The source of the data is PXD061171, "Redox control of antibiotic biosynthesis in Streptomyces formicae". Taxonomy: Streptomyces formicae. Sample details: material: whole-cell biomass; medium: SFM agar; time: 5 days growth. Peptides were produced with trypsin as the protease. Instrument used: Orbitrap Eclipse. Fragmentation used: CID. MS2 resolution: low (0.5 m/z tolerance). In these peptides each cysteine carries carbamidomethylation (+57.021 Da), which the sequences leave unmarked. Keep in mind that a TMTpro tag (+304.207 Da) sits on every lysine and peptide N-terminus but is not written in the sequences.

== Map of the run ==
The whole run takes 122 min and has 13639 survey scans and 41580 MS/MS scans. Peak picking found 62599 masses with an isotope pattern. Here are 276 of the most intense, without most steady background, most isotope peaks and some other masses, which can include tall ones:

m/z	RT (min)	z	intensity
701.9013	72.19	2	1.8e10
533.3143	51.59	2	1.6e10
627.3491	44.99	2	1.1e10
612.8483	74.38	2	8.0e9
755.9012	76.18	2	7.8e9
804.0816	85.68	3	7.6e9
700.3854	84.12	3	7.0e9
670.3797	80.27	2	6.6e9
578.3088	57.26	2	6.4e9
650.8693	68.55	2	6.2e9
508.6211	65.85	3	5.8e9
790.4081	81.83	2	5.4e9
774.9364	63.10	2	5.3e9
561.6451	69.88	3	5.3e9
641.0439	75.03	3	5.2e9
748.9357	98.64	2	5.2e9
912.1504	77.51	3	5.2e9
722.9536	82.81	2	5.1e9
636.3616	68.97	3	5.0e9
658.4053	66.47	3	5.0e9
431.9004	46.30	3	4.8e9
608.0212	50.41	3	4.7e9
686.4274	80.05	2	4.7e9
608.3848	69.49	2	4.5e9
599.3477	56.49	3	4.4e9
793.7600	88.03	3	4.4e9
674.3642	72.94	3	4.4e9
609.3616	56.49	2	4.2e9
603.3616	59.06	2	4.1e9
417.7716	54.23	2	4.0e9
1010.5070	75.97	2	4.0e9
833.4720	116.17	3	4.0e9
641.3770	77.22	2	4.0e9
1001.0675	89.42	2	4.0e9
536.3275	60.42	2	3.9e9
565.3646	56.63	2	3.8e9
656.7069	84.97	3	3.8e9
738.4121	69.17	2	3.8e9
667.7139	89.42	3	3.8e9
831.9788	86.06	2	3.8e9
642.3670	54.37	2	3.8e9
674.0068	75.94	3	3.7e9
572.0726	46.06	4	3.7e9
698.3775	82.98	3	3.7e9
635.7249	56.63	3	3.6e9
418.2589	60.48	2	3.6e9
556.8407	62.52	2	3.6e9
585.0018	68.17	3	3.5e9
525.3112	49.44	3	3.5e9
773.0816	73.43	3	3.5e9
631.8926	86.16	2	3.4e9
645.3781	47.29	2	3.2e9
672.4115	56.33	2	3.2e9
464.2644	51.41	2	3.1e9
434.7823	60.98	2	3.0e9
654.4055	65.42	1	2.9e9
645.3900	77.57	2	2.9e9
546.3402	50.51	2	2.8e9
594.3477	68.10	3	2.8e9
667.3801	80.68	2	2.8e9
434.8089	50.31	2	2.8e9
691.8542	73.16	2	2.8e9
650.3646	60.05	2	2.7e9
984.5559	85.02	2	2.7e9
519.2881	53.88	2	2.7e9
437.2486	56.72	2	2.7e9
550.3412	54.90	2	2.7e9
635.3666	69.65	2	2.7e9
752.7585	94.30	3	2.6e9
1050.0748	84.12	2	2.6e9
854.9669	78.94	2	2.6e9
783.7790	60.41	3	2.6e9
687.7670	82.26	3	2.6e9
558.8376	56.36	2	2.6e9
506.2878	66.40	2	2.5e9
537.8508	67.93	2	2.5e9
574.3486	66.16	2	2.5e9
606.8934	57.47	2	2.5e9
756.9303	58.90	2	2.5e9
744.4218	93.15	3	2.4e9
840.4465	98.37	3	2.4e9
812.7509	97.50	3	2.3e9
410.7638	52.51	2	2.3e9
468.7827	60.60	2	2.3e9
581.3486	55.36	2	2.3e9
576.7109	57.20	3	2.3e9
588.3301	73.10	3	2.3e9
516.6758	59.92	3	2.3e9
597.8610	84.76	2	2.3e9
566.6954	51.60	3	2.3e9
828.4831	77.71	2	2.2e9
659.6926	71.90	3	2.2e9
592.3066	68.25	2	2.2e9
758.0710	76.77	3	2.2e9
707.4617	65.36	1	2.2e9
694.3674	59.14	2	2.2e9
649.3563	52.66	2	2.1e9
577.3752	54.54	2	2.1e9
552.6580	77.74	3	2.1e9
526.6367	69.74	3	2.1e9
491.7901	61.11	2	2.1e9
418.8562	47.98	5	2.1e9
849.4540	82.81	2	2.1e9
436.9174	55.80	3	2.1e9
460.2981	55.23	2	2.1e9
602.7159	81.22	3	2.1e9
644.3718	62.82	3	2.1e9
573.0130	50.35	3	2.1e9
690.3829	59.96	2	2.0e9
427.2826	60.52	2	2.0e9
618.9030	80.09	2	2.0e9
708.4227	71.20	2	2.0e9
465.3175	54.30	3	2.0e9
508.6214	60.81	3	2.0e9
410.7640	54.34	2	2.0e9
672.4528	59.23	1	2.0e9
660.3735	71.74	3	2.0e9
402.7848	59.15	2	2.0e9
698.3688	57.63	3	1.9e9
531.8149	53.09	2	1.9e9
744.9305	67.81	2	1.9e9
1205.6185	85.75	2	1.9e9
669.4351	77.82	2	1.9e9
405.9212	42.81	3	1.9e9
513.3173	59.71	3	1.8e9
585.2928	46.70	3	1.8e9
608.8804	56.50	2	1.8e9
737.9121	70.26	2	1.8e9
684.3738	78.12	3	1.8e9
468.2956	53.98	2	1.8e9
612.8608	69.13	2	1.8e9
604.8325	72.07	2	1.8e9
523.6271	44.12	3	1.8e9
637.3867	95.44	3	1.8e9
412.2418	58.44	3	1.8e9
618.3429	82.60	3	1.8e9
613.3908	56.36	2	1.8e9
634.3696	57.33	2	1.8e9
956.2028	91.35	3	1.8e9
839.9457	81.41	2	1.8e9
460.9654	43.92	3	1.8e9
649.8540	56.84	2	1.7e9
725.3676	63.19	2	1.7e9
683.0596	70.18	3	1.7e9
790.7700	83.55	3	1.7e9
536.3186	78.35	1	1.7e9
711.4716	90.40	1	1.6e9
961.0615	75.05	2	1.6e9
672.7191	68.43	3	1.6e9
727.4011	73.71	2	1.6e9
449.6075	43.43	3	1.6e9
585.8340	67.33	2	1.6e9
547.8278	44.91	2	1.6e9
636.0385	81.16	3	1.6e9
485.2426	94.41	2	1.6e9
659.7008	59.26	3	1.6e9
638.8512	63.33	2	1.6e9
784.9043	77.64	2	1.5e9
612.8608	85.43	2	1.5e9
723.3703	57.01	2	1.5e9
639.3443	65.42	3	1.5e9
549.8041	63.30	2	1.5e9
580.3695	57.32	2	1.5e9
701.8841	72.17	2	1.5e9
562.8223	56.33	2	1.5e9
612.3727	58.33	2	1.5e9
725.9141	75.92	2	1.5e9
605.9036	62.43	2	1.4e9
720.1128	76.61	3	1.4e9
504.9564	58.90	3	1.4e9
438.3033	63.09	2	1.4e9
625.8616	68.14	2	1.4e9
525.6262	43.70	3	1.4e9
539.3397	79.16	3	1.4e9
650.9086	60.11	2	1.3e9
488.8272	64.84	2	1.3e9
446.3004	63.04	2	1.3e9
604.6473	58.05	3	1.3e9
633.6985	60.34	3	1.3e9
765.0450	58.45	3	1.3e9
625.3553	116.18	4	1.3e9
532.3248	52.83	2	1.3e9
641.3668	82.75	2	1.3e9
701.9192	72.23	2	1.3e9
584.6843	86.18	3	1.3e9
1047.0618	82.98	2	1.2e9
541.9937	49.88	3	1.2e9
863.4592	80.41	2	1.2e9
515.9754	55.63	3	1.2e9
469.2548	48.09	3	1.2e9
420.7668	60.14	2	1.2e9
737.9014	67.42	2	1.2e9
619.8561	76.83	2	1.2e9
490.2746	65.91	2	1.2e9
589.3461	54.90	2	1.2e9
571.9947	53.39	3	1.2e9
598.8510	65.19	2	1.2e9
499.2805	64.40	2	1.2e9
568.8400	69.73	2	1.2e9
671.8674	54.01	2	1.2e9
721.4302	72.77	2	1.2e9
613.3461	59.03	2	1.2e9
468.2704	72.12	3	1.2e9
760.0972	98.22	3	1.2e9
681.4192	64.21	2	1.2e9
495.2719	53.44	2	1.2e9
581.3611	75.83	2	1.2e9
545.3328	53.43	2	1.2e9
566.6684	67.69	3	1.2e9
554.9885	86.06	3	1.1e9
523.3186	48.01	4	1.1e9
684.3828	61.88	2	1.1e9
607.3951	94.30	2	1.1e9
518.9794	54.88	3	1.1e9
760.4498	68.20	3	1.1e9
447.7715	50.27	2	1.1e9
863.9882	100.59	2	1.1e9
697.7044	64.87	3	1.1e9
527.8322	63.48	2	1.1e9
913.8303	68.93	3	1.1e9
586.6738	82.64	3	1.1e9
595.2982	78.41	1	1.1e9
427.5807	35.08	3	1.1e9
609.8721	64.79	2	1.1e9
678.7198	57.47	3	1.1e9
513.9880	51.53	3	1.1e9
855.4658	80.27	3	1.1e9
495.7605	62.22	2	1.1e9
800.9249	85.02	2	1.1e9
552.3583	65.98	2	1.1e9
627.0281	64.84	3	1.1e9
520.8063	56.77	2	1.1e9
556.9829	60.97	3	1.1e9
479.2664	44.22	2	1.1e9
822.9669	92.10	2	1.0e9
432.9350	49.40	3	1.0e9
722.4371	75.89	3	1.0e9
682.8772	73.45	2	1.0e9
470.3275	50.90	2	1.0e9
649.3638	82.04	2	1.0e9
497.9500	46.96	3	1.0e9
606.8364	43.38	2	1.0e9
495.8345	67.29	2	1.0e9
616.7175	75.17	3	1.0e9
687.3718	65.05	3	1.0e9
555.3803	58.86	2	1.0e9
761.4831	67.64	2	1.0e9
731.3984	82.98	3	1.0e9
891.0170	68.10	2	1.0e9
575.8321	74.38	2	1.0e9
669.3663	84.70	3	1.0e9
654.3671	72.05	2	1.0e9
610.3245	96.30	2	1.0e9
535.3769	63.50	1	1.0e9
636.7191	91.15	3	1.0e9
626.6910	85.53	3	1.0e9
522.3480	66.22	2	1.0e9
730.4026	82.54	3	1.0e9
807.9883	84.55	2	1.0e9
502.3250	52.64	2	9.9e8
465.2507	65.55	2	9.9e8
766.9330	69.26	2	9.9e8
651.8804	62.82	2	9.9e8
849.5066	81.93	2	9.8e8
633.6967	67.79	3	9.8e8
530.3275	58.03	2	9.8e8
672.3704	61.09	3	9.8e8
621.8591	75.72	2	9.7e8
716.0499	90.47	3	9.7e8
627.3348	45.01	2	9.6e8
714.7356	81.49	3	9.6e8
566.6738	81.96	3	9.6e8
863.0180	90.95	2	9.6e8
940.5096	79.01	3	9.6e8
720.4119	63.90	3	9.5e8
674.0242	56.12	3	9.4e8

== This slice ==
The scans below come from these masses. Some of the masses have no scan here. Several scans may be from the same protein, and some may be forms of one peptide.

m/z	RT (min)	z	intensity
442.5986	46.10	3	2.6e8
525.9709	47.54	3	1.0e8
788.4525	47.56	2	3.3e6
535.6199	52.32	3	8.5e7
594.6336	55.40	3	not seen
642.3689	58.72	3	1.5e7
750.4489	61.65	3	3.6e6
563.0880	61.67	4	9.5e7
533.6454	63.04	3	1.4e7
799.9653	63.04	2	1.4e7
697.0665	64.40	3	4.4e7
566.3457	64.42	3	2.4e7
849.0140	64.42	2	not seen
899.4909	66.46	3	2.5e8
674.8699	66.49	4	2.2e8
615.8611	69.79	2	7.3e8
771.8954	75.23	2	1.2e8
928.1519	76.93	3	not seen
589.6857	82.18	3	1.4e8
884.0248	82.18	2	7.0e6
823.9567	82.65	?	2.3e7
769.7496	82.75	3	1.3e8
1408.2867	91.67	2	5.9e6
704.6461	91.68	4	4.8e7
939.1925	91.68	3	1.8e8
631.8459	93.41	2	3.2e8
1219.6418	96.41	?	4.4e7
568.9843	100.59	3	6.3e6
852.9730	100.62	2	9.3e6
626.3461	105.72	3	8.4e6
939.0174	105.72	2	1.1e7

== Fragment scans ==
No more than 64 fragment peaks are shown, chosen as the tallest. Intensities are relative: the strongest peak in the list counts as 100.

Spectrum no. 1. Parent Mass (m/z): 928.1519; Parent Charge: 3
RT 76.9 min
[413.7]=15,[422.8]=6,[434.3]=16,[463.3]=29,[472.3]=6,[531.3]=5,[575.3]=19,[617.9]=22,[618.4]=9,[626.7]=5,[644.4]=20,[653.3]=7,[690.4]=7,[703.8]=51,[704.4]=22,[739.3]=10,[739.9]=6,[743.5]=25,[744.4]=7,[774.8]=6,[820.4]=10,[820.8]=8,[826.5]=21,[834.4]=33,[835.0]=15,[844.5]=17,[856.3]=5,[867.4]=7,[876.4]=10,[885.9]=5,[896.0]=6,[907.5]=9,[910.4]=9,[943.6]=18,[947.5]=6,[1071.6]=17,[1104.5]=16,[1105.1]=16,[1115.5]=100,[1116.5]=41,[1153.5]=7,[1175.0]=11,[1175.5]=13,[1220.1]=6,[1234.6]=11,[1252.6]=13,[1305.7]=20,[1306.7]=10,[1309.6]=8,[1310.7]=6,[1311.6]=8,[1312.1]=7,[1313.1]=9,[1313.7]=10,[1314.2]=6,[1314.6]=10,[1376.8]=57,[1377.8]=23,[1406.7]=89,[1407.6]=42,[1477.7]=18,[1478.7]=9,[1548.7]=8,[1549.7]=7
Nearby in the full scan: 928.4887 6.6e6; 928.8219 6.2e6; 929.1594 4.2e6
Suggested sequence: EPIVTVQYAAPGHPAAWDTELGR (confidence 99%)
Matched peaks: 422.8 [b5++]; 434.3 [b1+]; 472.3 [b6++]; 531.3 [b2+]; 575.3 [y5+]; 617.9 [y11-H2O++ or b8++]; 626.7 [y11++]; 644.4 [b3+]; 690.4 [y6+]; 703.8 [y13++]; 739.3 [y14++]; 743.5 [b4+]; 744.4 [b4+ isotope]; 774.8 [y15++]; 826.5 [b5-H2O+]; 834.4 [b13++]; 844.5 [b5+]; 856.3 [y16++]; 876.4 [y7+]; 943.6 [b6+]; 947.5 [y8+]; 1071.6 [b7+]; 1105.1 [b18++]; 1115.5 [y10+]; 1116.5 [y10+ isotope]; 1175.5 [y22++]; 1220.1 [b20++]; 1234.6 [b8+]; 1252.6 [y11+]; 1305.7 [b9+]; 1306.7 [b9+ isotope]; 1309.6 [y12+]; 1310.7 [y12+ isotope]; 1376.8 [b10+]; 1377.8 [b10+ isotope]; 1406.7 [y13+]; 1407.6 [y13+ isotope]; 1477.7 [y14+]; 1478.7 [y14+ isotope]; 1548.7 [y15+]; 1549.7 [y15+ isotope]

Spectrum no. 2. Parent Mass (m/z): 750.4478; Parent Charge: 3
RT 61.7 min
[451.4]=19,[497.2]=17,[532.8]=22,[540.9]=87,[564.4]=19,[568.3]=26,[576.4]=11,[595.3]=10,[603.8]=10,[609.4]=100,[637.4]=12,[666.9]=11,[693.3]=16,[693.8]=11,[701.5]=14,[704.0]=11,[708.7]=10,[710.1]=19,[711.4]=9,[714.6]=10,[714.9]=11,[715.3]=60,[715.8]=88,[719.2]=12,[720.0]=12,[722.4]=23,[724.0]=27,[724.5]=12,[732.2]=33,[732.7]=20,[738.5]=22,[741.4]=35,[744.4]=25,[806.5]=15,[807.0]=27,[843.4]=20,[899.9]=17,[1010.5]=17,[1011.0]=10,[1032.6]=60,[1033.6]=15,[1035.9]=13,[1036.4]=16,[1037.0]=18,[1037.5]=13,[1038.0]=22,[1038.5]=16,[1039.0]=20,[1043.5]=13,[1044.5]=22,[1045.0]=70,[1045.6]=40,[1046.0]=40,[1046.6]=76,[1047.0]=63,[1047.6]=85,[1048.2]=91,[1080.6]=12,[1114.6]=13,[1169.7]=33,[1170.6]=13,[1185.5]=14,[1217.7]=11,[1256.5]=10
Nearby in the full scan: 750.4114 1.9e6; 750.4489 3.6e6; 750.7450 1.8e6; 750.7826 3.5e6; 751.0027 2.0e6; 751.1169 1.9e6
Suggested sequence: VEKDHPEIELK (confidence 99%)
Matched peaks: 451.4 [y1+]; 540.9 [b4++]; 564.4 [y2+]; 609.4 [b5++]; 693.3 [y3+]; 722.4 [b7++]; 806.5 [y4+]; 843.4 [b9++]; 899.9 [b10++]; 1032.6 [y6+]; 1033.6 [y6+ isotope]; 1080.6 [b4+]; 1169.7 [y7+]; 1170.6 [y7+ isotope]; 1217.7 [b5+]

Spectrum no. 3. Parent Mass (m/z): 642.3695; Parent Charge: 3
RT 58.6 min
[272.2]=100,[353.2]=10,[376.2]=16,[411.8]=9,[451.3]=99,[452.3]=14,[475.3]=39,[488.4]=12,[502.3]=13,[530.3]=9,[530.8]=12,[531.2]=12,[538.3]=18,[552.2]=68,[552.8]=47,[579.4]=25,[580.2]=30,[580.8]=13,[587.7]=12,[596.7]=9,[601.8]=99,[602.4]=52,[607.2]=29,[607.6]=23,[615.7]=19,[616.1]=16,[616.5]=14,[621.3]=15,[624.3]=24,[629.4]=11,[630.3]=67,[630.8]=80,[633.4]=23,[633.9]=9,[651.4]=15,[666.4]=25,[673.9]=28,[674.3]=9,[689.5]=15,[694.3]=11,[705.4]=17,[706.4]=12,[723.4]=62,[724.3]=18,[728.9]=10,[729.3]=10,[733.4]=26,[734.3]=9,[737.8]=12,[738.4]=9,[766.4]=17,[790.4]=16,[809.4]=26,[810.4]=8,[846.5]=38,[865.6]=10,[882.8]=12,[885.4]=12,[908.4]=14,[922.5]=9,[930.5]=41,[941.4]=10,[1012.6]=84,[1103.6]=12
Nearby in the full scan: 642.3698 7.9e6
Suggested sequence: SGQGVIQEVGSQK (confidence 99%)
Matched peaks: 411.8 [y5++]; 451.3 [y1+]; 452.3 [y1+ isotope]; 552.2 [b8++]; 579.4 [y2+]; 596.7 [y8++]; 601.8 [b9++]; 621.3 [b10-H2O++]; 630.8 [b10++]; 666.4 [y3+]; 673.9 [b11++]; 705.4 [y4-H2O+ or a5+]; 723.4 [y4+]; 724.3 [y4+ isotope]; 728.9 [b12-H2O++]; 733.4 [b5+]; 734.3 [b5+ isotope]; 737.8 [b12++]; 846.5 [b6+]; 1103.6 [b8+]

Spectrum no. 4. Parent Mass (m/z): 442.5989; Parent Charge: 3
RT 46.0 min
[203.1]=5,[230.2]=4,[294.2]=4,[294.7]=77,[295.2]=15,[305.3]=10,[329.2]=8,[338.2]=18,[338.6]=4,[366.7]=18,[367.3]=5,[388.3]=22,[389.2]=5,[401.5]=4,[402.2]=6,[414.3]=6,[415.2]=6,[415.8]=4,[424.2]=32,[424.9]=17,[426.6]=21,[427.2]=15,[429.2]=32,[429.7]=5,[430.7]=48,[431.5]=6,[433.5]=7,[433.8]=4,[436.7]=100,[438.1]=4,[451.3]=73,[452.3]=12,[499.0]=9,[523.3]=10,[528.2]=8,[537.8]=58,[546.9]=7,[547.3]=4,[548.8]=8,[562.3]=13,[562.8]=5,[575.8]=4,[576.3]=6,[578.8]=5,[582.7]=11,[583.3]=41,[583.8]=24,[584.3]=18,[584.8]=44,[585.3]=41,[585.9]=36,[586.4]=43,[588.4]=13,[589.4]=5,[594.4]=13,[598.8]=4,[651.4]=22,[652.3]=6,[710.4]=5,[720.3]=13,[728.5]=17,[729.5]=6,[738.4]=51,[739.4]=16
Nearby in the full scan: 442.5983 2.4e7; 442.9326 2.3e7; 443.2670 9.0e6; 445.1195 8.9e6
Suggested sequence: FAAGSHK (confidence 99%)
Matched peaks: 294.7 [y2++]; 338.2 [y3++]; 366.7 [y4++]; 402.2 [y5++]; 424.2 [a1+]; 436.7 [p-H2O+++]; 451.3 [y1+]; 523.3 [b2+]; 576.3 [b3-H2O+]; 588.4 [y2+]; 589.4 [y2+ isotope]; 594.4 [b3+]; 651.4 [b4+]; 652.3 [b4+ isotope]; 738.4 [b5+]; 739.4 [b5+ isotope]

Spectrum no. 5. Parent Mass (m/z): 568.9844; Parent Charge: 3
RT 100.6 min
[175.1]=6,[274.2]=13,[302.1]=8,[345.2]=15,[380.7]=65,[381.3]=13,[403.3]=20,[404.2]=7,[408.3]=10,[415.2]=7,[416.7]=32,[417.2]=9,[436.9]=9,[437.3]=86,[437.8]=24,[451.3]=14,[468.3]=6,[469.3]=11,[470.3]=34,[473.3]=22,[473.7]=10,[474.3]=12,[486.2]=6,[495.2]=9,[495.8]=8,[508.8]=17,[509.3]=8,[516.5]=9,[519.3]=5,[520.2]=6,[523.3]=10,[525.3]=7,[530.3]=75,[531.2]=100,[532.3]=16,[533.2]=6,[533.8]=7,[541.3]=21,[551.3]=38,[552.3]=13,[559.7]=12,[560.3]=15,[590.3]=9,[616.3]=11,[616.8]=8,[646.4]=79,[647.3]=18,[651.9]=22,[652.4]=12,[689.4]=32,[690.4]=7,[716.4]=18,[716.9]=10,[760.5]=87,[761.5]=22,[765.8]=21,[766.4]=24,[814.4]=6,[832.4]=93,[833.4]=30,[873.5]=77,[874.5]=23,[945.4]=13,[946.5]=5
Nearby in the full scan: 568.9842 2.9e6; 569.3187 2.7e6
Suggested sequence: VWVALWDGAEVR (confidence 99%)
Matched peaks: 175.1 [y1+]; 274.2 [y2+]; 380.7 [b4++]; 403.3 [y3+]; 416.7 [y7++]; 437.3 [b5++]; 473.3 [y8++]; 474.3 [y4+]; 508.8 [y9++]; 530.3 [b6++]; 531.2 [y5+]; 532.3 [y5+ isotope]; 590.3 [b2+]; 616.3 [b8++]; 646.4 [y6+]; 647.3 [y6+ isotope]; 689.4 [b3+]; 690.4 [b3+ isotope]; 716.4 [b10++]; 760.5 [b4+]; 761.5 [b4+ isotope]; 766.4 [b11++]; 814.4 [y7-H2O+]; 832.4 [y7+]; 833.4 [y7+ isotope]; 873.5 [b5+]; 874.5 [b5+ isotope]; 945.4 [y8+]; 946.5 [y8+ isotope]

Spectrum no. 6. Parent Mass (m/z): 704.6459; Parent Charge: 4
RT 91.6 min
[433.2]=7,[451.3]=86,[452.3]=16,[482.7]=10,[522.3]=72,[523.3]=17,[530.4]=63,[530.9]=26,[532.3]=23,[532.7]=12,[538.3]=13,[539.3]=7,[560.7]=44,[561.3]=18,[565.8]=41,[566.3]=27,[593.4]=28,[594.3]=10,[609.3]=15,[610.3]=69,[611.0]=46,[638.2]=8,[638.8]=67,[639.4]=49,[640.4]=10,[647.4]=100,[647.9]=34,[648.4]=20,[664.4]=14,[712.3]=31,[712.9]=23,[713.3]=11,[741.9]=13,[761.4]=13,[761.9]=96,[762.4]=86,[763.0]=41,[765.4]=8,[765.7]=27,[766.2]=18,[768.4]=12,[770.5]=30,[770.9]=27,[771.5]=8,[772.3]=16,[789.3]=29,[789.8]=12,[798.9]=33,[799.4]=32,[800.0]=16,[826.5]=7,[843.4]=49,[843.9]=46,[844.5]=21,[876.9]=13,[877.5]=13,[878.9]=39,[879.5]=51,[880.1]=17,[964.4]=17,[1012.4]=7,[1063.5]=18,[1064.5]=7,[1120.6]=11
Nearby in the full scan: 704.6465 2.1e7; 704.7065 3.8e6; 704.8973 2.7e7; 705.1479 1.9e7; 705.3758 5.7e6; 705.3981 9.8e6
Suggested sequence: QGYDPVVGVGFVYAPAVQAAAK (confidence 99%)
Matched peaks: 451.3 [y1+]; 452.3 [y1+ isotope]; 522.3 [y2+]; 523.3 [y2+ isotope]; 530.4 [y8++]; 593.4 [y3+]; 594.3 [y3+ isotope]; 647.4 [y10++ or y4-NH3+]; 664.4 [y4+]; 712.3 [b11++]; 761.9 [b12++]; 768.4 [b4+]; 770.5 [y12++]; 798.9 [y13++]; 843.4 [b13++]; 876.9 [y15++]; 878.9 [b14++]; 964.4 [b6+]; 1012.4 [b17++]; 1063.5 [b7+]; 1064.5 [b7+ isotope]; 1120.6 [b8+]

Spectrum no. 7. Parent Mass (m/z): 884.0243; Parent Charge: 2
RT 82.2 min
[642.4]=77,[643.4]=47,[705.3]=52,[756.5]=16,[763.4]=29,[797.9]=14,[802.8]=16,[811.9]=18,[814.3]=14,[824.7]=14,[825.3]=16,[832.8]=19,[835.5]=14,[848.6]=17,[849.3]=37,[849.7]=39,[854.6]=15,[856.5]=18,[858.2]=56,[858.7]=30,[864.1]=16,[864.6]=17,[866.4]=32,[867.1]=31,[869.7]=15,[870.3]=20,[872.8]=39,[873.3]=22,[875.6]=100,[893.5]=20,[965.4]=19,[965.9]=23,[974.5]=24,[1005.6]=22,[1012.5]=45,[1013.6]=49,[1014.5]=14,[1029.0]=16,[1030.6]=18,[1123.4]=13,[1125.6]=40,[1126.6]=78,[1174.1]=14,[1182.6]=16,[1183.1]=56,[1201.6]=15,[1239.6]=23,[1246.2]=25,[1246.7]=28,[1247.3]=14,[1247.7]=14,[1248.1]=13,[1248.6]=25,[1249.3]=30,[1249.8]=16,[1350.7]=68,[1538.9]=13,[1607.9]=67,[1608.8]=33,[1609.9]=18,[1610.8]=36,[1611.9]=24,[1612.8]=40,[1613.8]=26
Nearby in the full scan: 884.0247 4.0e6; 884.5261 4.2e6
Suggested sequence: LTNELHIPVLASR (confidence 90%)
Matched peaks: 642.4 [y6+]; 1005.6 [y9+]; 1012.5 [b6+]; 1125.6 [b7+]; 1248.6 [y11+]

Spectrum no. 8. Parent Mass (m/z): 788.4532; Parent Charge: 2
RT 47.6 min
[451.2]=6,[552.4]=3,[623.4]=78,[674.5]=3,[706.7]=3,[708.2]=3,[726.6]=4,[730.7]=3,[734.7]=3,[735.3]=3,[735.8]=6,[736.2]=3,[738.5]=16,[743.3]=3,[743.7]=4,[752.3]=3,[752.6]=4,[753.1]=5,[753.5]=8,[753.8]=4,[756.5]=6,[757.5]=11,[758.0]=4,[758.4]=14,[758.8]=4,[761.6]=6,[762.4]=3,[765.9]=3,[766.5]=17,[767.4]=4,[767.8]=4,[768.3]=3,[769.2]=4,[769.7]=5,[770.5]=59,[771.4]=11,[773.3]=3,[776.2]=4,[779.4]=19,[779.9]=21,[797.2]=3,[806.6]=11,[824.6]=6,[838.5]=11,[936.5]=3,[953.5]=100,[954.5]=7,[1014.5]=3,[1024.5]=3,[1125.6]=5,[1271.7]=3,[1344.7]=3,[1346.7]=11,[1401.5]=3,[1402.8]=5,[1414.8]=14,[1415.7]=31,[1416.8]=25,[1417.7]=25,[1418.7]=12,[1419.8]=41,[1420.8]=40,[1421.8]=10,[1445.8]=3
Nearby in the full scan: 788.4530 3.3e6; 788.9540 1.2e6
Suggested sequence: TRFEDATK (confidence 95%)
Matched peaks: 451.2 [y1+]; 552.4 [y2+]; 623.4 [y3+]; 738.5 [y4+]; 779.4 [p-H2O++]; 838.5 [b4+]; 936.5 [b5-NH3+]; 953.5 [b5+]; 954.5 [b5+ isotope]; 1014.5 [y6+]; 1024.5 [b6+]; 1125.6 [b7+]

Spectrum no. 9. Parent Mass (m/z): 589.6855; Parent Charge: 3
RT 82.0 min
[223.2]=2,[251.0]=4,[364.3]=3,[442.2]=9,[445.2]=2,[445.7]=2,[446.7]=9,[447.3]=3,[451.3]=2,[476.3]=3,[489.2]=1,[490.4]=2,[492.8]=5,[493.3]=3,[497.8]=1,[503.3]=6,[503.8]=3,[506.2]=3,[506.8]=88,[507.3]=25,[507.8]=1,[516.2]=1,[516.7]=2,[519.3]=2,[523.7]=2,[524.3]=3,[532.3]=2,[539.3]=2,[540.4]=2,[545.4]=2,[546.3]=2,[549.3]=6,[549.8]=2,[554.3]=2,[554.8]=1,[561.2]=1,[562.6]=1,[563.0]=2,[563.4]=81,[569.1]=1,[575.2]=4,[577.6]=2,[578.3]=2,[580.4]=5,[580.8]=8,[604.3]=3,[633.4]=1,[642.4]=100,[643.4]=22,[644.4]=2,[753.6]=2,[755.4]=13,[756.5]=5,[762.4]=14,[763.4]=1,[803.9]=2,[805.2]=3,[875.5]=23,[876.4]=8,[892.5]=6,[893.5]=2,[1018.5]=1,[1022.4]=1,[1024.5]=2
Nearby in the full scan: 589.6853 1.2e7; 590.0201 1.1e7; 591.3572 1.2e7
Suggested sequence: LTNELHIPVLASR (confidence 99%)
Matched peaks: 446.7 [y8++]; 503.3 [y9++]; 506.8 [b6++]; 563.4 [b7++]; 642.4 [y6+]; 643.4 [y6+ isotope]; 755.4 [y7+]; 756.5 [y7+ isotope]; 762.4 [b4+]; 763.4 [b4+ isotope]; 875.5 [b5+]; 876.4 [b5+ isotope]; 892.5 [y8+]; 893.5 [y8+ isotope]

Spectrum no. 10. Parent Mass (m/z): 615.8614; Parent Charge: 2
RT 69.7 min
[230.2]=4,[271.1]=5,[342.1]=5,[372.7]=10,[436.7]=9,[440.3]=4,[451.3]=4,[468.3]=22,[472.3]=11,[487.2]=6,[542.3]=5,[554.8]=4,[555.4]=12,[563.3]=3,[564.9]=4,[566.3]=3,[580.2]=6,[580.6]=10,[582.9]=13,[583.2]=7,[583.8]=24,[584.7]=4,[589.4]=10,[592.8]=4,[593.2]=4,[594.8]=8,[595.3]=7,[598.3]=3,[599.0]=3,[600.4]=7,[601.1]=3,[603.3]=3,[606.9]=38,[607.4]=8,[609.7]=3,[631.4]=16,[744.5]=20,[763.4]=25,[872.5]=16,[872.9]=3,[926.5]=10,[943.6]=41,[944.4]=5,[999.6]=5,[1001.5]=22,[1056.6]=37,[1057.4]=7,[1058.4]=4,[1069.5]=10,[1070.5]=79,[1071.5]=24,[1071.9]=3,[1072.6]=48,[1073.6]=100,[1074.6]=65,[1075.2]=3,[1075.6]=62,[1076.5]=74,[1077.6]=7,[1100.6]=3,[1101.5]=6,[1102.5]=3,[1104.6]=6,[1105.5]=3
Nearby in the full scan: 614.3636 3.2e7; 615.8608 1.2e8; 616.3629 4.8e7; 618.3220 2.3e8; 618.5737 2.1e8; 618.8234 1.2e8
Suggested sequence: YYIQALR (confidence 99%)
Matched peaks: 271.1 [y2-NH3+]; 342.1 [y3-NH3+]; 440.3 [a1+]; 468.3 [b1+]; 487.2 [y4+]; 600.4 [y5+]; 603.3 [a2+]; 606.9 [p-H2O++]; 631.4 [b2+]; 744.5 [b3+]; 763.4 [y6+]; 872.5 [b4+]; 926.5 [b5-NH3+]; 943.6 [b5+]; 944.4 [b5+ isotope]; 1056.6 [b6+]; 1057.4 [b6+ isotope]

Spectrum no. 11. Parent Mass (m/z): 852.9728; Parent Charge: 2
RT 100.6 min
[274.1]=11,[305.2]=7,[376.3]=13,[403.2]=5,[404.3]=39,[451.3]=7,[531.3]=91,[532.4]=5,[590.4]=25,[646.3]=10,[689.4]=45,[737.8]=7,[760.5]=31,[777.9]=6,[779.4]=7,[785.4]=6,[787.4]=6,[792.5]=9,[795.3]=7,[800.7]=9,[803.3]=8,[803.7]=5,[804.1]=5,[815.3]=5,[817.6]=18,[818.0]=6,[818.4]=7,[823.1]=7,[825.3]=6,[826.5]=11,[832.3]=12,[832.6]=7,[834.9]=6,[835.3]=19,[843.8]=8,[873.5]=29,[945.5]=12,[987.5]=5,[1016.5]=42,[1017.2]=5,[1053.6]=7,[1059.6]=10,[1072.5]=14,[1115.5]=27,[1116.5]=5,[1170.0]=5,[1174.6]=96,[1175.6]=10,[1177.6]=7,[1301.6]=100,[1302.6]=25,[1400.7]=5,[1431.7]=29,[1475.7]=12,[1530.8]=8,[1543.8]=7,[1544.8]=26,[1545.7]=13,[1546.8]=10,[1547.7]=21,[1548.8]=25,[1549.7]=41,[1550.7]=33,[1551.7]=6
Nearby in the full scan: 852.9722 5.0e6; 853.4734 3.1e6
The same neutral mass as scan 5, at another charge and at about the same time. Shared peaks include scan 5's b4+, b5+, y2+, y3+, y5+, y6+, y7+ and y8+.
Suggested sequence: VWVALWDGAEVR (confidence 99%)
Matched peaks: 274.1 [y2+]; 376.3 [a1+]; 403.2 [y3+]; 404.3 [b1+]; 531.3 [y5+]; 532.4 [y5+ isotope]; 590.4 [b2+]; 646.3 [y6+]; 689.4 [b3+]; 760.5 [b4+]; 815.3 [y7-NH3+]; 832.3 [y7+]; 843.8 [p-H2O++]; 873.5 [b5+]; 945.5 [y8+]; 1016.5 [y9+]; 1059.6 [b6+]; 1115.5 [y10+]; 1116.5 [y10+ isotope]; 1174.6 [b7+]; 1175.6 [b7+ isotope]; 1301.6 [y11+]; 1431.7 [b10+]; 1530.8 [b11+]

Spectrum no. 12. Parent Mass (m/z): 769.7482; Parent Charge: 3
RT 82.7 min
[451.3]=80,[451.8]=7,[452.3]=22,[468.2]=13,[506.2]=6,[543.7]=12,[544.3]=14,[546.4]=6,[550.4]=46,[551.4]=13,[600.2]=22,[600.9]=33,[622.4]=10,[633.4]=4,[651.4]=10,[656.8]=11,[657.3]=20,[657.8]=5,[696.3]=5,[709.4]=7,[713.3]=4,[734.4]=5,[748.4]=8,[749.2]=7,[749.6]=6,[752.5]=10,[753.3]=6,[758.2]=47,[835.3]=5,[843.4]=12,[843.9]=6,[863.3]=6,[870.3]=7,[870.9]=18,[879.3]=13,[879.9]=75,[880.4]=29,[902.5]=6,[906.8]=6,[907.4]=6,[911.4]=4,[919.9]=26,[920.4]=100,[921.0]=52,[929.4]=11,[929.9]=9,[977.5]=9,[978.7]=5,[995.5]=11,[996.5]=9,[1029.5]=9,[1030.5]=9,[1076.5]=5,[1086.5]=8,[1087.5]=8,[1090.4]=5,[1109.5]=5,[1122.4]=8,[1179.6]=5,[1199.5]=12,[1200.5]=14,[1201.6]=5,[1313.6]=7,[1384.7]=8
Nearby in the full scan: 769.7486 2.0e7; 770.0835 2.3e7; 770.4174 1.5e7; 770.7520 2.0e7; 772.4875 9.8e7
Suggested sequence: YPDTTFGIIDDNTVK (confidence 99%)
Matched peaks: 451.3 [y1+]; 468.2 [b1+]; 544.3 [b7++]; 550.4 [y2+]; 551.4 [y2+ isotope]; 600.2 [b8++]; 633.4 [y3-H2O+]; 651.4 [y3+]; 657.3 [b9++]; 713.3 [y10++]; 748.4 [y4-NH3+]; 870.3 [b13-H2O++]; 879.9 [b13++]; 880.4 [y5+]; 911.4 [y14-H2O++]; 920.4 [y14++]; 929.4 [b14++]; 977.5 [y6-H2O+]; 978.7 [y6-H2O+ isotope]; 995.5 [y6+]; 996.5 [y6+ isotope]; 1029.5 [b6+]; 1086.5 [b7+]; 1199.5 [b8+]

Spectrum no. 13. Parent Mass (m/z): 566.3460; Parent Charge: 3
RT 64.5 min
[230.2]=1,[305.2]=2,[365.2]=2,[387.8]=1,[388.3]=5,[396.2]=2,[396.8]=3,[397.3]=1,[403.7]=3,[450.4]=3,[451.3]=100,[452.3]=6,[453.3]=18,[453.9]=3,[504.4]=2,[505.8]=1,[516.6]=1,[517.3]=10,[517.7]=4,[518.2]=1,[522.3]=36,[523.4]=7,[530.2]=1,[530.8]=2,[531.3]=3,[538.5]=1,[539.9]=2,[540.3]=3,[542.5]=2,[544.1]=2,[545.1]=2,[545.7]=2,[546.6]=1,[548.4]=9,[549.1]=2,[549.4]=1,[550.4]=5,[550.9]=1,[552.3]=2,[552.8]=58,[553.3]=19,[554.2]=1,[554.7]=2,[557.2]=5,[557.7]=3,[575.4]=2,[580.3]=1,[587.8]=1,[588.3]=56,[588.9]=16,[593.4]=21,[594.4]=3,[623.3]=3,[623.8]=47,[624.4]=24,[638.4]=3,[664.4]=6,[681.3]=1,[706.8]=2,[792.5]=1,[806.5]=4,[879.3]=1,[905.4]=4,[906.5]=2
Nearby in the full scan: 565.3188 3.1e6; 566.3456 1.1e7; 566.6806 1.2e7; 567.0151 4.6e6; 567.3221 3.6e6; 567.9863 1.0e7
Relative to scan 6, this peptide measures about 1118.54 Da lighter. Shared peaks include that scan's y1+, y2+, y3+ and y4+. Shifted by that mass, divided by the ion's charge: that scan's b17++ to 453.3 (b6++ here).
Suggested sequence: VYAPAVQAAAK (confidence 99%)
Matched peaks: 396.8 [y5++]; 451.3 [y1+]; 452.3 [y1+ isotope]; 453.3 [b6++]; 517.3 [b7++]; 522.3 [y2+]; 523.4 [y2+ isotope]; 552.8 [b8++]; 575.4 [y3-H2O+]; 588.3 [b9++]; 593.4 [y3+]; 594.4 [y3+ isotope]; 623.8 [b10++]; 638.4 [b3+]; 664.4 [y4+]; 806.5 [b5+]; 905.4 [b6+]; 906.5 [b6+ isotope]

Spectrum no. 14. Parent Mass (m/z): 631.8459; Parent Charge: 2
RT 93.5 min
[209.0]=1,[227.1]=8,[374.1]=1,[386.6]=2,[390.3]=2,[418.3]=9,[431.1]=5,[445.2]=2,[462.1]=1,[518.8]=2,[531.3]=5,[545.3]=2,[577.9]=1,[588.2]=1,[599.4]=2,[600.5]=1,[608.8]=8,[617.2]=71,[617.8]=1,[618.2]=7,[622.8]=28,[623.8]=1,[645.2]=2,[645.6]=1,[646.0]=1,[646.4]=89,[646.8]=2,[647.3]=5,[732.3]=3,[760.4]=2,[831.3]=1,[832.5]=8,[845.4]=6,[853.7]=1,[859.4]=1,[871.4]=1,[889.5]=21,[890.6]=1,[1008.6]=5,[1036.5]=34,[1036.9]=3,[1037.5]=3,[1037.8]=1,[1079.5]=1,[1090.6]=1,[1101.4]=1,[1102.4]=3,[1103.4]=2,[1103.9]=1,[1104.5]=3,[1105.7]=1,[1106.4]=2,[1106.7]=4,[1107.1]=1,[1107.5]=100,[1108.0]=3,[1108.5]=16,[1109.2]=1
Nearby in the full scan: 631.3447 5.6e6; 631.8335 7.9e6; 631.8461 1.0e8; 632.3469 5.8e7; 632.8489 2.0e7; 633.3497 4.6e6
Suggested sequence: ILDWGFAH (confidence 99%)
Matched peaks: 227.1 [y2+]; 418.3 [b1+]; 431.1 [y4+]; 531.3 [b2+]; 617.2 [y5+]; 622.8 [p-H2O++]; 646.4 [b3+]; 732.3 [y6+]; 832.5 [b4+]; 845.4 [y7+]; 889.5 [b5+]; 890.6 [b5+ isotope]; 1008.6 [a6+]; 1036.5 [b6+]; 1107.5 [b7+]

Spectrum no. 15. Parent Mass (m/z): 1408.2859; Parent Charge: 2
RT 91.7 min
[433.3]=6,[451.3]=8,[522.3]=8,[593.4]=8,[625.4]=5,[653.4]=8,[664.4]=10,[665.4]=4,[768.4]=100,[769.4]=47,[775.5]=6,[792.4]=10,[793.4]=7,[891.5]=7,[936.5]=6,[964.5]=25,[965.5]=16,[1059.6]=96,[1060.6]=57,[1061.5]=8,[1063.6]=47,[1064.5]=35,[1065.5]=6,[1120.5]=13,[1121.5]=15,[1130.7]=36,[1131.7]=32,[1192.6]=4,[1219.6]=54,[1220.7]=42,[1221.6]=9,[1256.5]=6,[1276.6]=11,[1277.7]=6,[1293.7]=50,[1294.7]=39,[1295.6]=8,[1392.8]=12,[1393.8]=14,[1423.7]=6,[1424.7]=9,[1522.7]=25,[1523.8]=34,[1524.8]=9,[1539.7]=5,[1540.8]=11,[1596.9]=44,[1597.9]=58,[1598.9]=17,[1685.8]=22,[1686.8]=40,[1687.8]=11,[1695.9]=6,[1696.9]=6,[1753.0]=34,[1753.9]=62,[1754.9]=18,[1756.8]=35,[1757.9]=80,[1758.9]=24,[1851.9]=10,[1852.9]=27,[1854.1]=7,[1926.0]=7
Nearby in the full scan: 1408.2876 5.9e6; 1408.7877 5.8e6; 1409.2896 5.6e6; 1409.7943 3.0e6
The same neutral mass as scan 6, in a different charge state and at about the same time. Recurring here: that scan's b4+, b6+, b7+, b8+, y1+, y2+, y3+ and y4+.
Suggested sequence: QGYDPVVGVGFVYAPAVQAAAK (confidence 99%)
Matched peaks: 451.3 [y1+]; 522.3 [y2+]; 593.4 [y3+]; 625.4 [a3+]; 653.4 [b3+]; 664.4 [y4+]; 665.4 [y4+ isotope]; 768.4 [b4+]; 769.4 [b4+ isotope]; 775.5 [y5-NH3+]; 792.4 [y5+]; 793.4 [y5+ isotope]; 891.5 [y6+]; 936.5 [a6+]; 964.5 [b6+]; 965.5 [b6+ isotope]; 1059.6 [y8+]; 1060.6 [y8+ isotope]; 1063.6 [b7+]; 1064.5 [b7+ isotope]; 1120.5 [b8+]; 1130.7 [y9+]; 1131.7 [y9+ isotope]; 1192.6 [y21++]; 1219.6 [b9+]; 1220.7 [b9+ isotope]; 1276.6 [b10+]; 1277.7 [b10+ isotope]; 1293.7 [y10+]; 1294.7 [y10+ isotope]; 1392.8 [y11+]; 1423.7 [b11+]; 1522.7 [b12+]; 1539.7 [y12+]; 1596.9 [y13+]; 1685.8 [b13+]; 1695.9 [y14+]; 1696.9 [y14+ isotope]; 1753.0 [y15+]; 1756.8 [b14+]; 1851.9 [y16+]

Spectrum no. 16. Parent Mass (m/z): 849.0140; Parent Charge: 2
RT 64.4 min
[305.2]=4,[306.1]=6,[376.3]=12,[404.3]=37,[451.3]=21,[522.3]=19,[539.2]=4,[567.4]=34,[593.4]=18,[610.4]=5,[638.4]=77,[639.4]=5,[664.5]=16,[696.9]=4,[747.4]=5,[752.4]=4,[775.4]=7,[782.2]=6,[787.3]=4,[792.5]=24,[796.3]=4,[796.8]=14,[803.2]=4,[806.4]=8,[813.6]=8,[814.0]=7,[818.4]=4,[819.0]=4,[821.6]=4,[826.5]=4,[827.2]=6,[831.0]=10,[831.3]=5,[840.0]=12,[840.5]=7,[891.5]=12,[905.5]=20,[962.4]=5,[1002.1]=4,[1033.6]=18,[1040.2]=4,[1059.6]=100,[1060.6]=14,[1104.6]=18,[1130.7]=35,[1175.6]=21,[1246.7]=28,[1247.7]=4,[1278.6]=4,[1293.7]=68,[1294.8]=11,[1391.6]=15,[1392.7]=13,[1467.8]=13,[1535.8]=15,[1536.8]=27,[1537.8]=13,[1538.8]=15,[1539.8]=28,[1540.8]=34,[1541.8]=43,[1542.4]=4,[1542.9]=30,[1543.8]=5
Same neutral mass as scan 13, at another charge and at about the same time. The peaks in common include scan 13's b3+, b5+, b6+, y1+, y2+, y3+ and y4+.
Suggested sequence: VYAPAVQAAAK (confidence 99%)
Matched peaks: 376.3 [a1+]; 404.3 [b1+]; 451.3 [y1+]; 522.3 [y2+]; 539.2 [a2+]; 567.4 [b2+]; 593.4 [y3+]; 610.4 [a3+]; 638.4 [b3+]; 639.4 [b3+ isotope]; 664.5 [y4+]; 775.4 [y5-NH3+]; 792.5 [y5+]; 806.4 [b5+]; 840.0 [p-H2O++]; 891.5 [y6+]; 905.5 [b6+]; 1033.6 [b7+]; 1059.6 [y8+]; 1060.6 [y8+ isotope]; 1104.6 [b8+]; 1130.7 [y9+]; 1175.6 [b9+]; 1246.7 [b10+]; 1247.7 [b10+ isotope]; 1293.7 [y10+]; 1294.8 [y10+ isotope]

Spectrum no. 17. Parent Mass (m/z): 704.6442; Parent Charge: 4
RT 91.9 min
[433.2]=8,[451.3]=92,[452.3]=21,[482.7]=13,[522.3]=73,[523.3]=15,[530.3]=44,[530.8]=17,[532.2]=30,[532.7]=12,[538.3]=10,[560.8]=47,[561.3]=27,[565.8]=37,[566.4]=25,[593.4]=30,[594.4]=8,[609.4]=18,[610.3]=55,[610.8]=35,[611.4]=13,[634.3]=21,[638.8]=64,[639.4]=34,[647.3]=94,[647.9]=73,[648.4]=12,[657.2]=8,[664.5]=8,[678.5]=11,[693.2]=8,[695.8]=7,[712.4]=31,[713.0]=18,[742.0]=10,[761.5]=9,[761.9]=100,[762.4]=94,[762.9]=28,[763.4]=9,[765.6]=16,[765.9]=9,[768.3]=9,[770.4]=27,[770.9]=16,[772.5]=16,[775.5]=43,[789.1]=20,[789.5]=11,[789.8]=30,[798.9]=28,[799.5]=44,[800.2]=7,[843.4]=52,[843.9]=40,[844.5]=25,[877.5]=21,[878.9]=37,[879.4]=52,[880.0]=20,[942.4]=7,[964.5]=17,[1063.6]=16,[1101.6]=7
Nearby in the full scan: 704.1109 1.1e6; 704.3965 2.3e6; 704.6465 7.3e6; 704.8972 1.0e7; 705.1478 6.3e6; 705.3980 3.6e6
The same precursor as scan 6 and at about the same time. Shared peaks include that scan's b14++, y1+, y2+, y3+, y4+, y8++, y12++ and y13++.
Suggested sequence: QGYDPVVGVGFVYAPAVQAAAK (confidence 99%)
Matched peaks: 451.3 [y1+]; 452.3 [y1+ isotope]; 522.3 [y2+]; 523.3 [y2+ isotope]; 530.3 [y8++]; 593.4 [y3+]; 594.4 [y3+ isotope]; 664.5 [y4+]; 712.4 [b11++]; 761.9 [b12++]; 768.3 [b4+]; 770.4 [y12++]; 798.9 [y13++]; 843.4 [b13++]; 877.5 [y15++]; 879.4 [b14++]; 964.5 [b6+]; 1063.6 [b7+]

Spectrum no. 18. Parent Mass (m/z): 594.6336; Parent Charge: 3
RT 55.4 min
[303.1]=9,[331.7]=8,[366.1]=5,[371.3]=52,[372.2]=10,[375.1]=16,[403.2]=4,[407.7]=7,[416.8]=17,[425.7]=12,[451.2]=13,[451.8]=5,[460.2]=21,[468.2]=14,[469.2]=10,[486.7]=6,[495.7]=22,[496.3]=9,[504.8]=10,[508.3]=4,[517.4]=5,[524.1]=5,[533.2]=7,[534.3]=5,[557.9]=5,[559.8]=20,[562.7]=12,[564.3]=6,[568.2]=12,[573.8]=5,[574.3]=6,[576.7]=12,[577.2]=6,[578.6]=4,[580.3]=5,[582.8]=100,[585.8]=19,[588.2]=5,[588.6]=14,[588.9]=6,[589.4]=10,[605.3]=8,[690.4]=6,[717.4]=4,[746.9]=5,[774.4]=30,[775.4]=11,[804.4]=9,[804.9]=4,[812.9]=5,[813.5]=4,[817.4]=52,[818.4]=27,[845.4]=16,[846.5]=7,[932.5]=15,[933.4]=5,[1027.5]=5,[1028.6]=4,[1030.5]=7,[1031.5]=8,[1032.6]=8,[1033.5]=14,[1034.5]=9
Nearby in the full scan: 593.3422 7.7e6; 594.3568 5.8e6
Suggested sequence: YHGSTSAGQWLDR (confidence 99%)
Matched peaks: 303.1 [b2++]; 331.7 [b3++]; 375.1 [b4++]; 403.2 [y3+]; 425.7 [b5++]; 468.2 [b1+]; 504.8 [b7++]; 517.4 [y9++]; 533.2 [b8++]; 605.3 [b2+]; 690.4 [b10++]; 717.4 [y5+]; 746.9 [b11++]; 774.4 [y6+]; 775.4 [y6+ isotope]; 804.4 [b12++]; 845.4 [y7+]; 846.5 [y7+ isotope]; 932.5 [y8+]; 933.4 [y8+ isotope]; 1033.5 [y9+]; 1034.5 [y9+ isotope]

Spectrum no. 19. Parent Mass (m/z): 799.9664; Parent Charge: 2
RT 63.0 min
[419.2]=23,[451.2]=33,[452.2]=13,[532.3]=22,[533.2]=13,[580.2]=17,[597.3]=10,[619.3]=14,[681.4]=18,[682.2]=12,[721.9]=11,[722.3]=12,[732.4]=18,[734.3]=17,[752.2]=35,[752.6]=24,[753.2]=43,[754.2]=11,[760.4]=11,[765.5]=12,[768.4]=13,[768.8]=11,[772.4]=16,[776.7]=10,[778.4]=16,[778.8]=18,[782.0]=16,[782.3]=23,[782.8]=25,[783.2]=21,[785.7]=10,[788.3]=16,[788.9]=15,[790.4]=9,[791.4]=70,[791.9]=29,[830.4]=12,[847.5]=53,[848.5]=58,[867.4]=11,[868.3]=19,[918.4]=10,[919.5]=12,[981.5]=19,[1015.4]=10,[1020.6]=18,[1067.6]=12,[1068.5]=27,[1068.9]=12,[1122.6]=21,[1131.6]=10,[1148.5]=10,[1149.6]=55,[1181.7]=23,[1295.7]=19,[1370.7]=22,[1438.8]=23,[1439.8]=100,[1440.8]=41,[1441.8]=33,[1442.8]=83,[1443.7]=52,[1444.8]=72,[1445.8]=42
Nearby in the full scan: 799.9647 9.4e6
Suggested sequence: NLSLDATEK (confidence 99%)
Matched peaks: 419.2 [b1+]; 451.2 [y1+]; 452.2 [y1+ isotope]; 532.3 [b2+]; 580.2 [y2+]; 619.3 [b3+]; 681.4 [y3+]; 732.4 [b4+]; 830.4 [b5-NH3+]; 847.5 [b5+]; 867.4 [y5+]; 918.4 [b6+]; 1067.6 [y7+]; 1131.6 [b8-NH3+]; 1148.5 [b8+]

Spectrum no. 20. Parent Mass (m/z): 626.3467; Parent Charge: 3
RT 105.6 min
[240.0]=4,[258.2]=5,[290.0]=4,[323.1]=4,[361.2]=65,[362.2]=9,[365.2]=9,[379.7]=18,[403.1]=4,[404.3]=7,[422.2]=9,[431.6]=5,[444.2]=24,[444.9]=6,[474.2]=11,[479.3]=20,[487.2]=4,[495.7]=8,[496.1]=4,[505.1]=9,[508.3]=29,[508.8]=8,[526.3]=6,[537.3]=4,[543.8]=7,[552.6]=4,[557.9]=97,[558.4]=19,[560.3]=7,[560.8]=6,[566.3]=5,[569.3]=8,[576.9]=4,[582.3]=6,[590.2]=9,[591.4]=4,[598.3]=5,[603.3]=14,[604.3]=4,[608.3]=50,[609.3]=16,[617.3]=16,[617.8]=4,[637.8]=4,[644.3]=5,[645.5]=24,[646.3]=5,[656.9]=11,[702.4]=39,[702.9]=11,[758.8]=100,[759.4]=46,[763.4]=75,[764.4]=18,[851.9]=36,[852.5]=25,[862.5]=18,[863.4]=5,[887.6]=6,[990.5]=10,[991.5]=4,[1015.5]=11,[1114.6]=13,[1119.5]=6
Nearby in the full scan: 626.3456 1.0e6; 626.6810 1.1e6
Suggested sequence: VLGAIEQVCELWR (confidence 99%)
Matched peaks: 361.2 [y2+]; 362.2 [y2+ isotope]; 379.7 [b5++]; 404.3 [b1+]; 431.6 [y6++]; 444.2 [b6++]; 474.2 [y3+]; 495.7 [y7++]; 508.3 [b7++]; 557.9 [b8++]; 560.3 [y8++]; 603.3 [y4+]; 604.3 [y4+ isotope]; 617.3 [y9++]; 637.8 [b9++]; 645.5 [b4+]; 646.3 [b4+ isotope]; 702.4 [b10++]; 758.8 [b11++]; 763.4 [y5+]; 764.4 [y5+ isotope]; 851.9 [b12++]; 862.5 [y6+]; 863.4 [y6+ isotope]; 887.6 [b6+]; 990.5 [y7+]; 991.5 [y7+ isotope]; 1015.5 [b7+]; 1114.6 [b8+]; 1119.5 [y8+]

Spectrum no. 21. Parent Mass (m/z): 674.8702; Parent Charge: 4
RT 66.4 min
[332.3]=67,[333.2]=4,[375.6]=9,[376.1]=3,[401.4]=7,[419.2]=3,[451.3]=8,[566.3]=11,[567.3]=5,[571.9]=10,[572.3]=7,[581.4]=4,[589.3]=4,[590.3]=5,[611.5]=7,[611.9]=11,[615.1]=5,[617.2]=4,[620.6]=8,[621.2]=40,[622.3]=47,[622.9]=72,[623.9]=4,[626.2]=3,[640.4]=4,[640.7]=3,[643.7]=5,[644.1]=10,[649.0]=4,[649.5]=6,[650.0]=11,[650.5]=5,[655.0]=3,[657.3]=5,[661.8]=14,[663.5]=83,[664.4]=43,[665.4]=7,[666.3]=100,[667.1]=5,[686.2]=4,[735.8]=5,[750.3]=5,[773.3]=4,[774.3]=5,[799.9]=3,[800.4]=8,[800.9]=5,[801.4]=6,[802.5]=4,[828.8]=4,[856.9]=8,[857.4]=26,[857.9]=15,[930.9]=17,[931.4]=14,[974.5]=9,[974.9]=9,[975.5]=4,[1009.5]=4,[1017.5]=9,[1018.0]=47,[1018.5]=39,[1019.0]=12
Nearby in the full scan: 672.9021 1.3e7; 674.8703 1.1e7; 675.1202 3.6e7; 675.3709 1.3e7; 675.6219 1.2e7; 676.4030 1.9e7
Suggested sequence: YLTEKPEEGGFSSPDK (confidence 99%)
Matched peaks: 332.3 [y3++]; 375.6 [y4++]; 451.3 [y1+]; 566.3 [y2+]; 567.3 [y2+ isotope]; 581.4 [b2+]; 622.3 [b5++]; 663.5 [y3+]; 664.4 [y3+ isotope]; 750.3 [y4+]; 800.4 [b8++]; 857.4 [b10++]; 930.9 [b11++]; 974.5 [b12++]; 1018.0 [b13++]

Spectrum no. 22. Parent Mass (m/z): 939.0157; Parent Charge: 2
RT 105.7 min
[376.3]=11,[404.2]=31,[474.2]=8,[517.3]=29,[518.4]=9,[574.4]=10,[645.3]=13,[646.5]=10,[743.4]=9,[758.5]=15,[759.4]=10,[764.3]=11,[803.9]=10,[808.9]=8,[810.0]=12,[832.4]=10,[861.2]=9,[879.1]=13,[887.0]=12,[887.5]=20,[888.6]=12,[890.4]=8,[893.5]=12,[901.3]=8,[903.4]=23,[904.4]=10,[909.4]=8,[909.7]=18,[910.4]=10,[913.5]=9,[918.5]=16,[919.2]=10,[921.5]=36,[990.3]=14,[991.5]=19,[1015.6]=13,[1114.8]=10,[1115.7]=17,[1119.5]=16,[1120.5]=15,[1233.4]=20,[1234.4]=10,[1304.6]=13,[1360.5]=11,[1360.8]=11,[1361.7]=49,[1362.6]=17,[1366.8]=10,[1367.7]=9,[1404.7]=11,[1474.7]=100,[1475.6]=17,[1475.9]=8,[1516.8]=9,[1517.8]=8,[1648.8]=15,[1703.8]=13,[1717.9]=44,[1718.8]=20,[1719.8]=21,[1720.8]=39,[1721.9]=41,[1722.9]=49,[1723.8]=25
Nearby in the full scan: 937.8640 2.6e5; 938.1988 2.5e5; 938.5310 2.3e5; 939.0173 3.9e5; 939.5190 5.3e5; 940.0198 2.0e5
Same neutral mass as scan 20, at another charge and at about the same time. Recurring here: scan 20's b1+, b4+, b6+, b7+, b8+, y3+, y7+ and y8+.
Suggested sequence: VLGAIEQVCELWR (confidence 90%)
Matched peaks: 376.3 [a1+]; 404.2 [b1+]; 474.2 [y3+]; 517.3 [b2+]; 518.4 [b2+ isotope]; 574.4 [b3+]; 645.3 [b4+]; 758.5 [b5+]; 887.5 [b6+]; 888.6 [b6+ isotope]; 990.3 [y7+]; 1015.6 [b7+]; 1114.8 [b8+]; 1119.5 [y8+]; 1516.8 [b11+]; 1517.8 [b11+ isotope]

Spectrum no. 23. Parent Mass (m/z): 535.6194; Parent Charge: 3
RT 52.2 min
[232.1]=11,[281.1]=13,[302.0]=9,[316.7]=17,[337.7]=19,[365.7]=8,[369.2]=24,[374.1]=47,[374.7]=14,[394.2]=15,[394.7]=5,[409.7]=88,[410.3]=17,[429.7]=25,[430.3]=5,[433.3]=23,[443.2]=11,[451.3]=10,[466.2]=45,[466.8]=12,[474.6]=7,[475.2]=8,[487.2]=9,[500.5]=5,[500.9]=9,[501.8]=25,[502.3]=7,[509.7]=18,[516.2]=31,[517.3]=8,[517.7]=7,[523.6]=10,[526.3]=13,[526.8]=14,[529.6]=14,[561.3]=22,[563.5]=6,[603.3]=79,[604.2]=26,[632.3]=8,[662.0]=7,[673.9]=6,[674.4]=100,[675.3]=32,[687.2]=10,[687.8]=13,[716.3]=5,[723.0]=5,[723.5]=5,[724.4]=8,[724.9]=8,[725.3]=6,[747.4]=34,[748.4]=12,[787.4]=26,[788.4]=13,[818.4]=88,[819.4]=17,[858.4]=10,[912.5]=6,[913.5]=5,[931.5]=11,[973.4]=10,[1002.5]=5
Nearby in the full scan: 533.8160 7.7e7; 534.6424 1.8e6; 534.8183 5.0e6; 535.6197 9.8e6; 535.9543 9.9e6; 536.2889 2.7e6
Suggested sequence: QQADALASFHGR (confidence 99%)
Matched peaks: 232.1 [y2+]; 337.7 [y6++]; 369.2 [y3+]; 374.1 [b4++]; 394.2 [y7++]; 409.7 [b5++]; 429.7 [y8++]; 433.3 [b1+]; 466.2 [b6++]; 487.2 [y9++]; 501.8 [b7++]; 516.2 [y4+]; 517.3 [y4+ isotope]; 529.6 [p-H2O+++]; 561.3 [b2+]; 603.3 [y5+]; 604.2 [y5+ isotope]; 632.3 [b3+]; 674.4 [y6+]; 675.3 [y6+ isotope]; 687.8 [b10++]; 747.4 [b4+]; 748.4 [b4+ isotope]; 787.4 [y7+]; 788.4 [y7+ isotope]; 818.4 [b5+]; 819.4 [b5+ isotope]; 858.4 [y8+]; 931.5 [b6+]; 973.4 [y9+]; 1002.5 [b7+]

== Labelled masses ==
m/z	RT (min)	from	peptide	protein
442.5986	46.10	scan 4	FAAGSHK	Serine/threonine protein phosphatase PstP (A0A291QBN8)
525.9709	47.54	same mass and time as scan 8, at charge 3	TRFEDATK	D-alanyl-D-alanine carboxypeptidase (A0A291QL29)
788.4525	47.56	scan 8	TRFEDATK	D-alanyl-D-alanine carboxypeptidase (A0A291QL29)
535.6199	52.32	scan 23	QQADALASFHGR	Amino acid ABC transporter substrate-binding protein (A0A291QE60)
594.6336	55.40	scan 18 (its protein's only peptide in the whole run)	YHGSTSAGQWLDR	Integral membrane protein related to pyrimidine synthesis (A0A291Q462) (rests on one peptide)
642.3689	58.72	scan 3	SGQGVIQEVGSQK	Nucleoside ABC transporter, periplasmic nucleoside-binding protein (A0A291QF21)
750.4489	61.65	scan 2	VEKDHPEIELK	Serine/threonine protein phosphatase PstP (A0A291QBN8)
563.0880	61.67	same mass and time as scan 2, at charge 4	VEKDHPEIELK	Serine/threonine protein phosphatase PstP (A0A291QBN8)
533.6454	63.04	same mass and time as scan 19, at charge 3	NLSLDATEK	Amino acid ABC transporter substrate-binding protein (A0A291QE60)
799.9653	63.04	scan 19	NLSLDATEK	Amino acid ABC transporter substrate-binding protein (A0A291QE60)
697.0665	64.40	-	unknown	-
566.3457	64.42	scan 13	VYAPAVQAAAK	Nucleoside ABC transporter, periplasmic nucleoside-binding protein (A0A291QF21)
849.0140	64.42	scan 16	VYAPAVQAAAK	Nucleoside ABC transporter, periplasmic nucleoside-binding protein (A0A291QF21)
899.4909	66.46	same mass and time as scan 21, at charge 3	YLTEKPEEGGFSSPDK	Nucleoside ABC transporter, periplasmic nucleoside-binding protein (A0A291QF21)
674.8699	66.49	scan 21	YLTEKPEEGGFSSPDK	Nucleoside ABC transporter, periplasmic nucleoside-binding protein (A0A291QF21)
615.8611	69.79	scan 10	YYIQALR	Putative transcriptional regulator (A0A291QAQ6)
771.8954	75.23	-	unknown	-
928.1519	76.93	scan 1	EPIVTVQYAAPGHPAAWDTELGR	Amino acid ABC transporter substrate-binding protein (A0A291QE60)
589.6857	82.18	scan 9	LTNELHIPVLASR	Amino acid ABC transporter substrate-binding protein (A0A291QE60)
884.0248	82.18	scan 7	LTNELHIPVLASR	Amino acid ABC transporter substrate-binding protein (A0A291QE60)
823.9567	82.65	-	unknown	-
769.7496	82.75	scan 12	YPDTTFGIIDDNTVK	Nucleoside ABC transporter, periplasmic nucleoside-binding protein (A0A291QF21)
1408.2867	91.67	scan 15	QGYDPVVGVGFVYAPAVQAAAK	Nucleoside ABC transporter, periplasmic nucleoside-binding protein (A0A291QF21)
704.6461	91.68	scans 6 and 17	QGYDPVVGVGFVYAPAVQAAAK	Nucleoside ABC transporter, periplasmic nucleoside-binding protein (A0A291QF21)
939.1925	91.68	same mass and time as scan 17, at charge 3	QGYDPVVGVGFVYAPAVQAAAK	Nucleoside ABC transporter, periplasmic nucleoside-binding protein (A0A291QF21)
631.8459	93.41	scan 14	ILDWGFAH	D-alanyl-D-alanine carboxypeptidase (A0A291QL29)
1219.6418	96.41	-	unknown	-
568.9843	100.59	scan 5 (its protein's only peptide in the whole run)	VWVALWDGAEVR	Gluconolactonase (A0A291QJX4) (rests on one peptide)
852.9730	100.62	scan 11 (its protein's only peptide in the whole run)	VWVALWDGAEVR	Gluconolactonase (A0A291QJX4) (rests on one peptide)
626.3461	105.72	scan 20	VLGAIEQVCELWR	Putative transcriptional regulator (A0A291QAQ6)
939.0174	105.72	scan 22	VLGAIEQVCELWR	Putative transcriptional regulator (A0A291QAQ6)

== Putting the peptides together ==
- Scans 1, 7, 9, 19 and 23: 4 peptides of Amino acid ABC transporter substrate-binding protein (KY5_4971, A0A291QE60). These scans cover residues 174-182, 187-199, 229-240 and 367-389 of its 532 residues.
- Scans 2 and 4: 2 peptides of Serine/threonine protein phosphatase PstP (KY5_4101c, A0A291QBN8). These scans cover residues 19-25 and 399-409 of its 518 residues.
- Scans 3, 6, 12, 13, 15, 16, 17 and 21: 5 peptides of Nucleoside ABC transporter, periplasmic nucleoside-binding protein (KY5_5017, A0A291QF21). These scans cover residues 109-130, 132-146, 212-227 and 250-262 of its 360 residues.
- Scans 8 and 14: 2 peptides of D-alanyl-D-alanine carboxypeptidase (KY5_7512, A0A291QL29). These scans cover residues 337-352 of its 352 residues.
- Scans 10, 20 and 22: 2 peptides of Putative transcriptional regulator (KY5_3559c, A0A291QAQ6). These scans cover residues 105-117 and 242-248 of its 462 residues.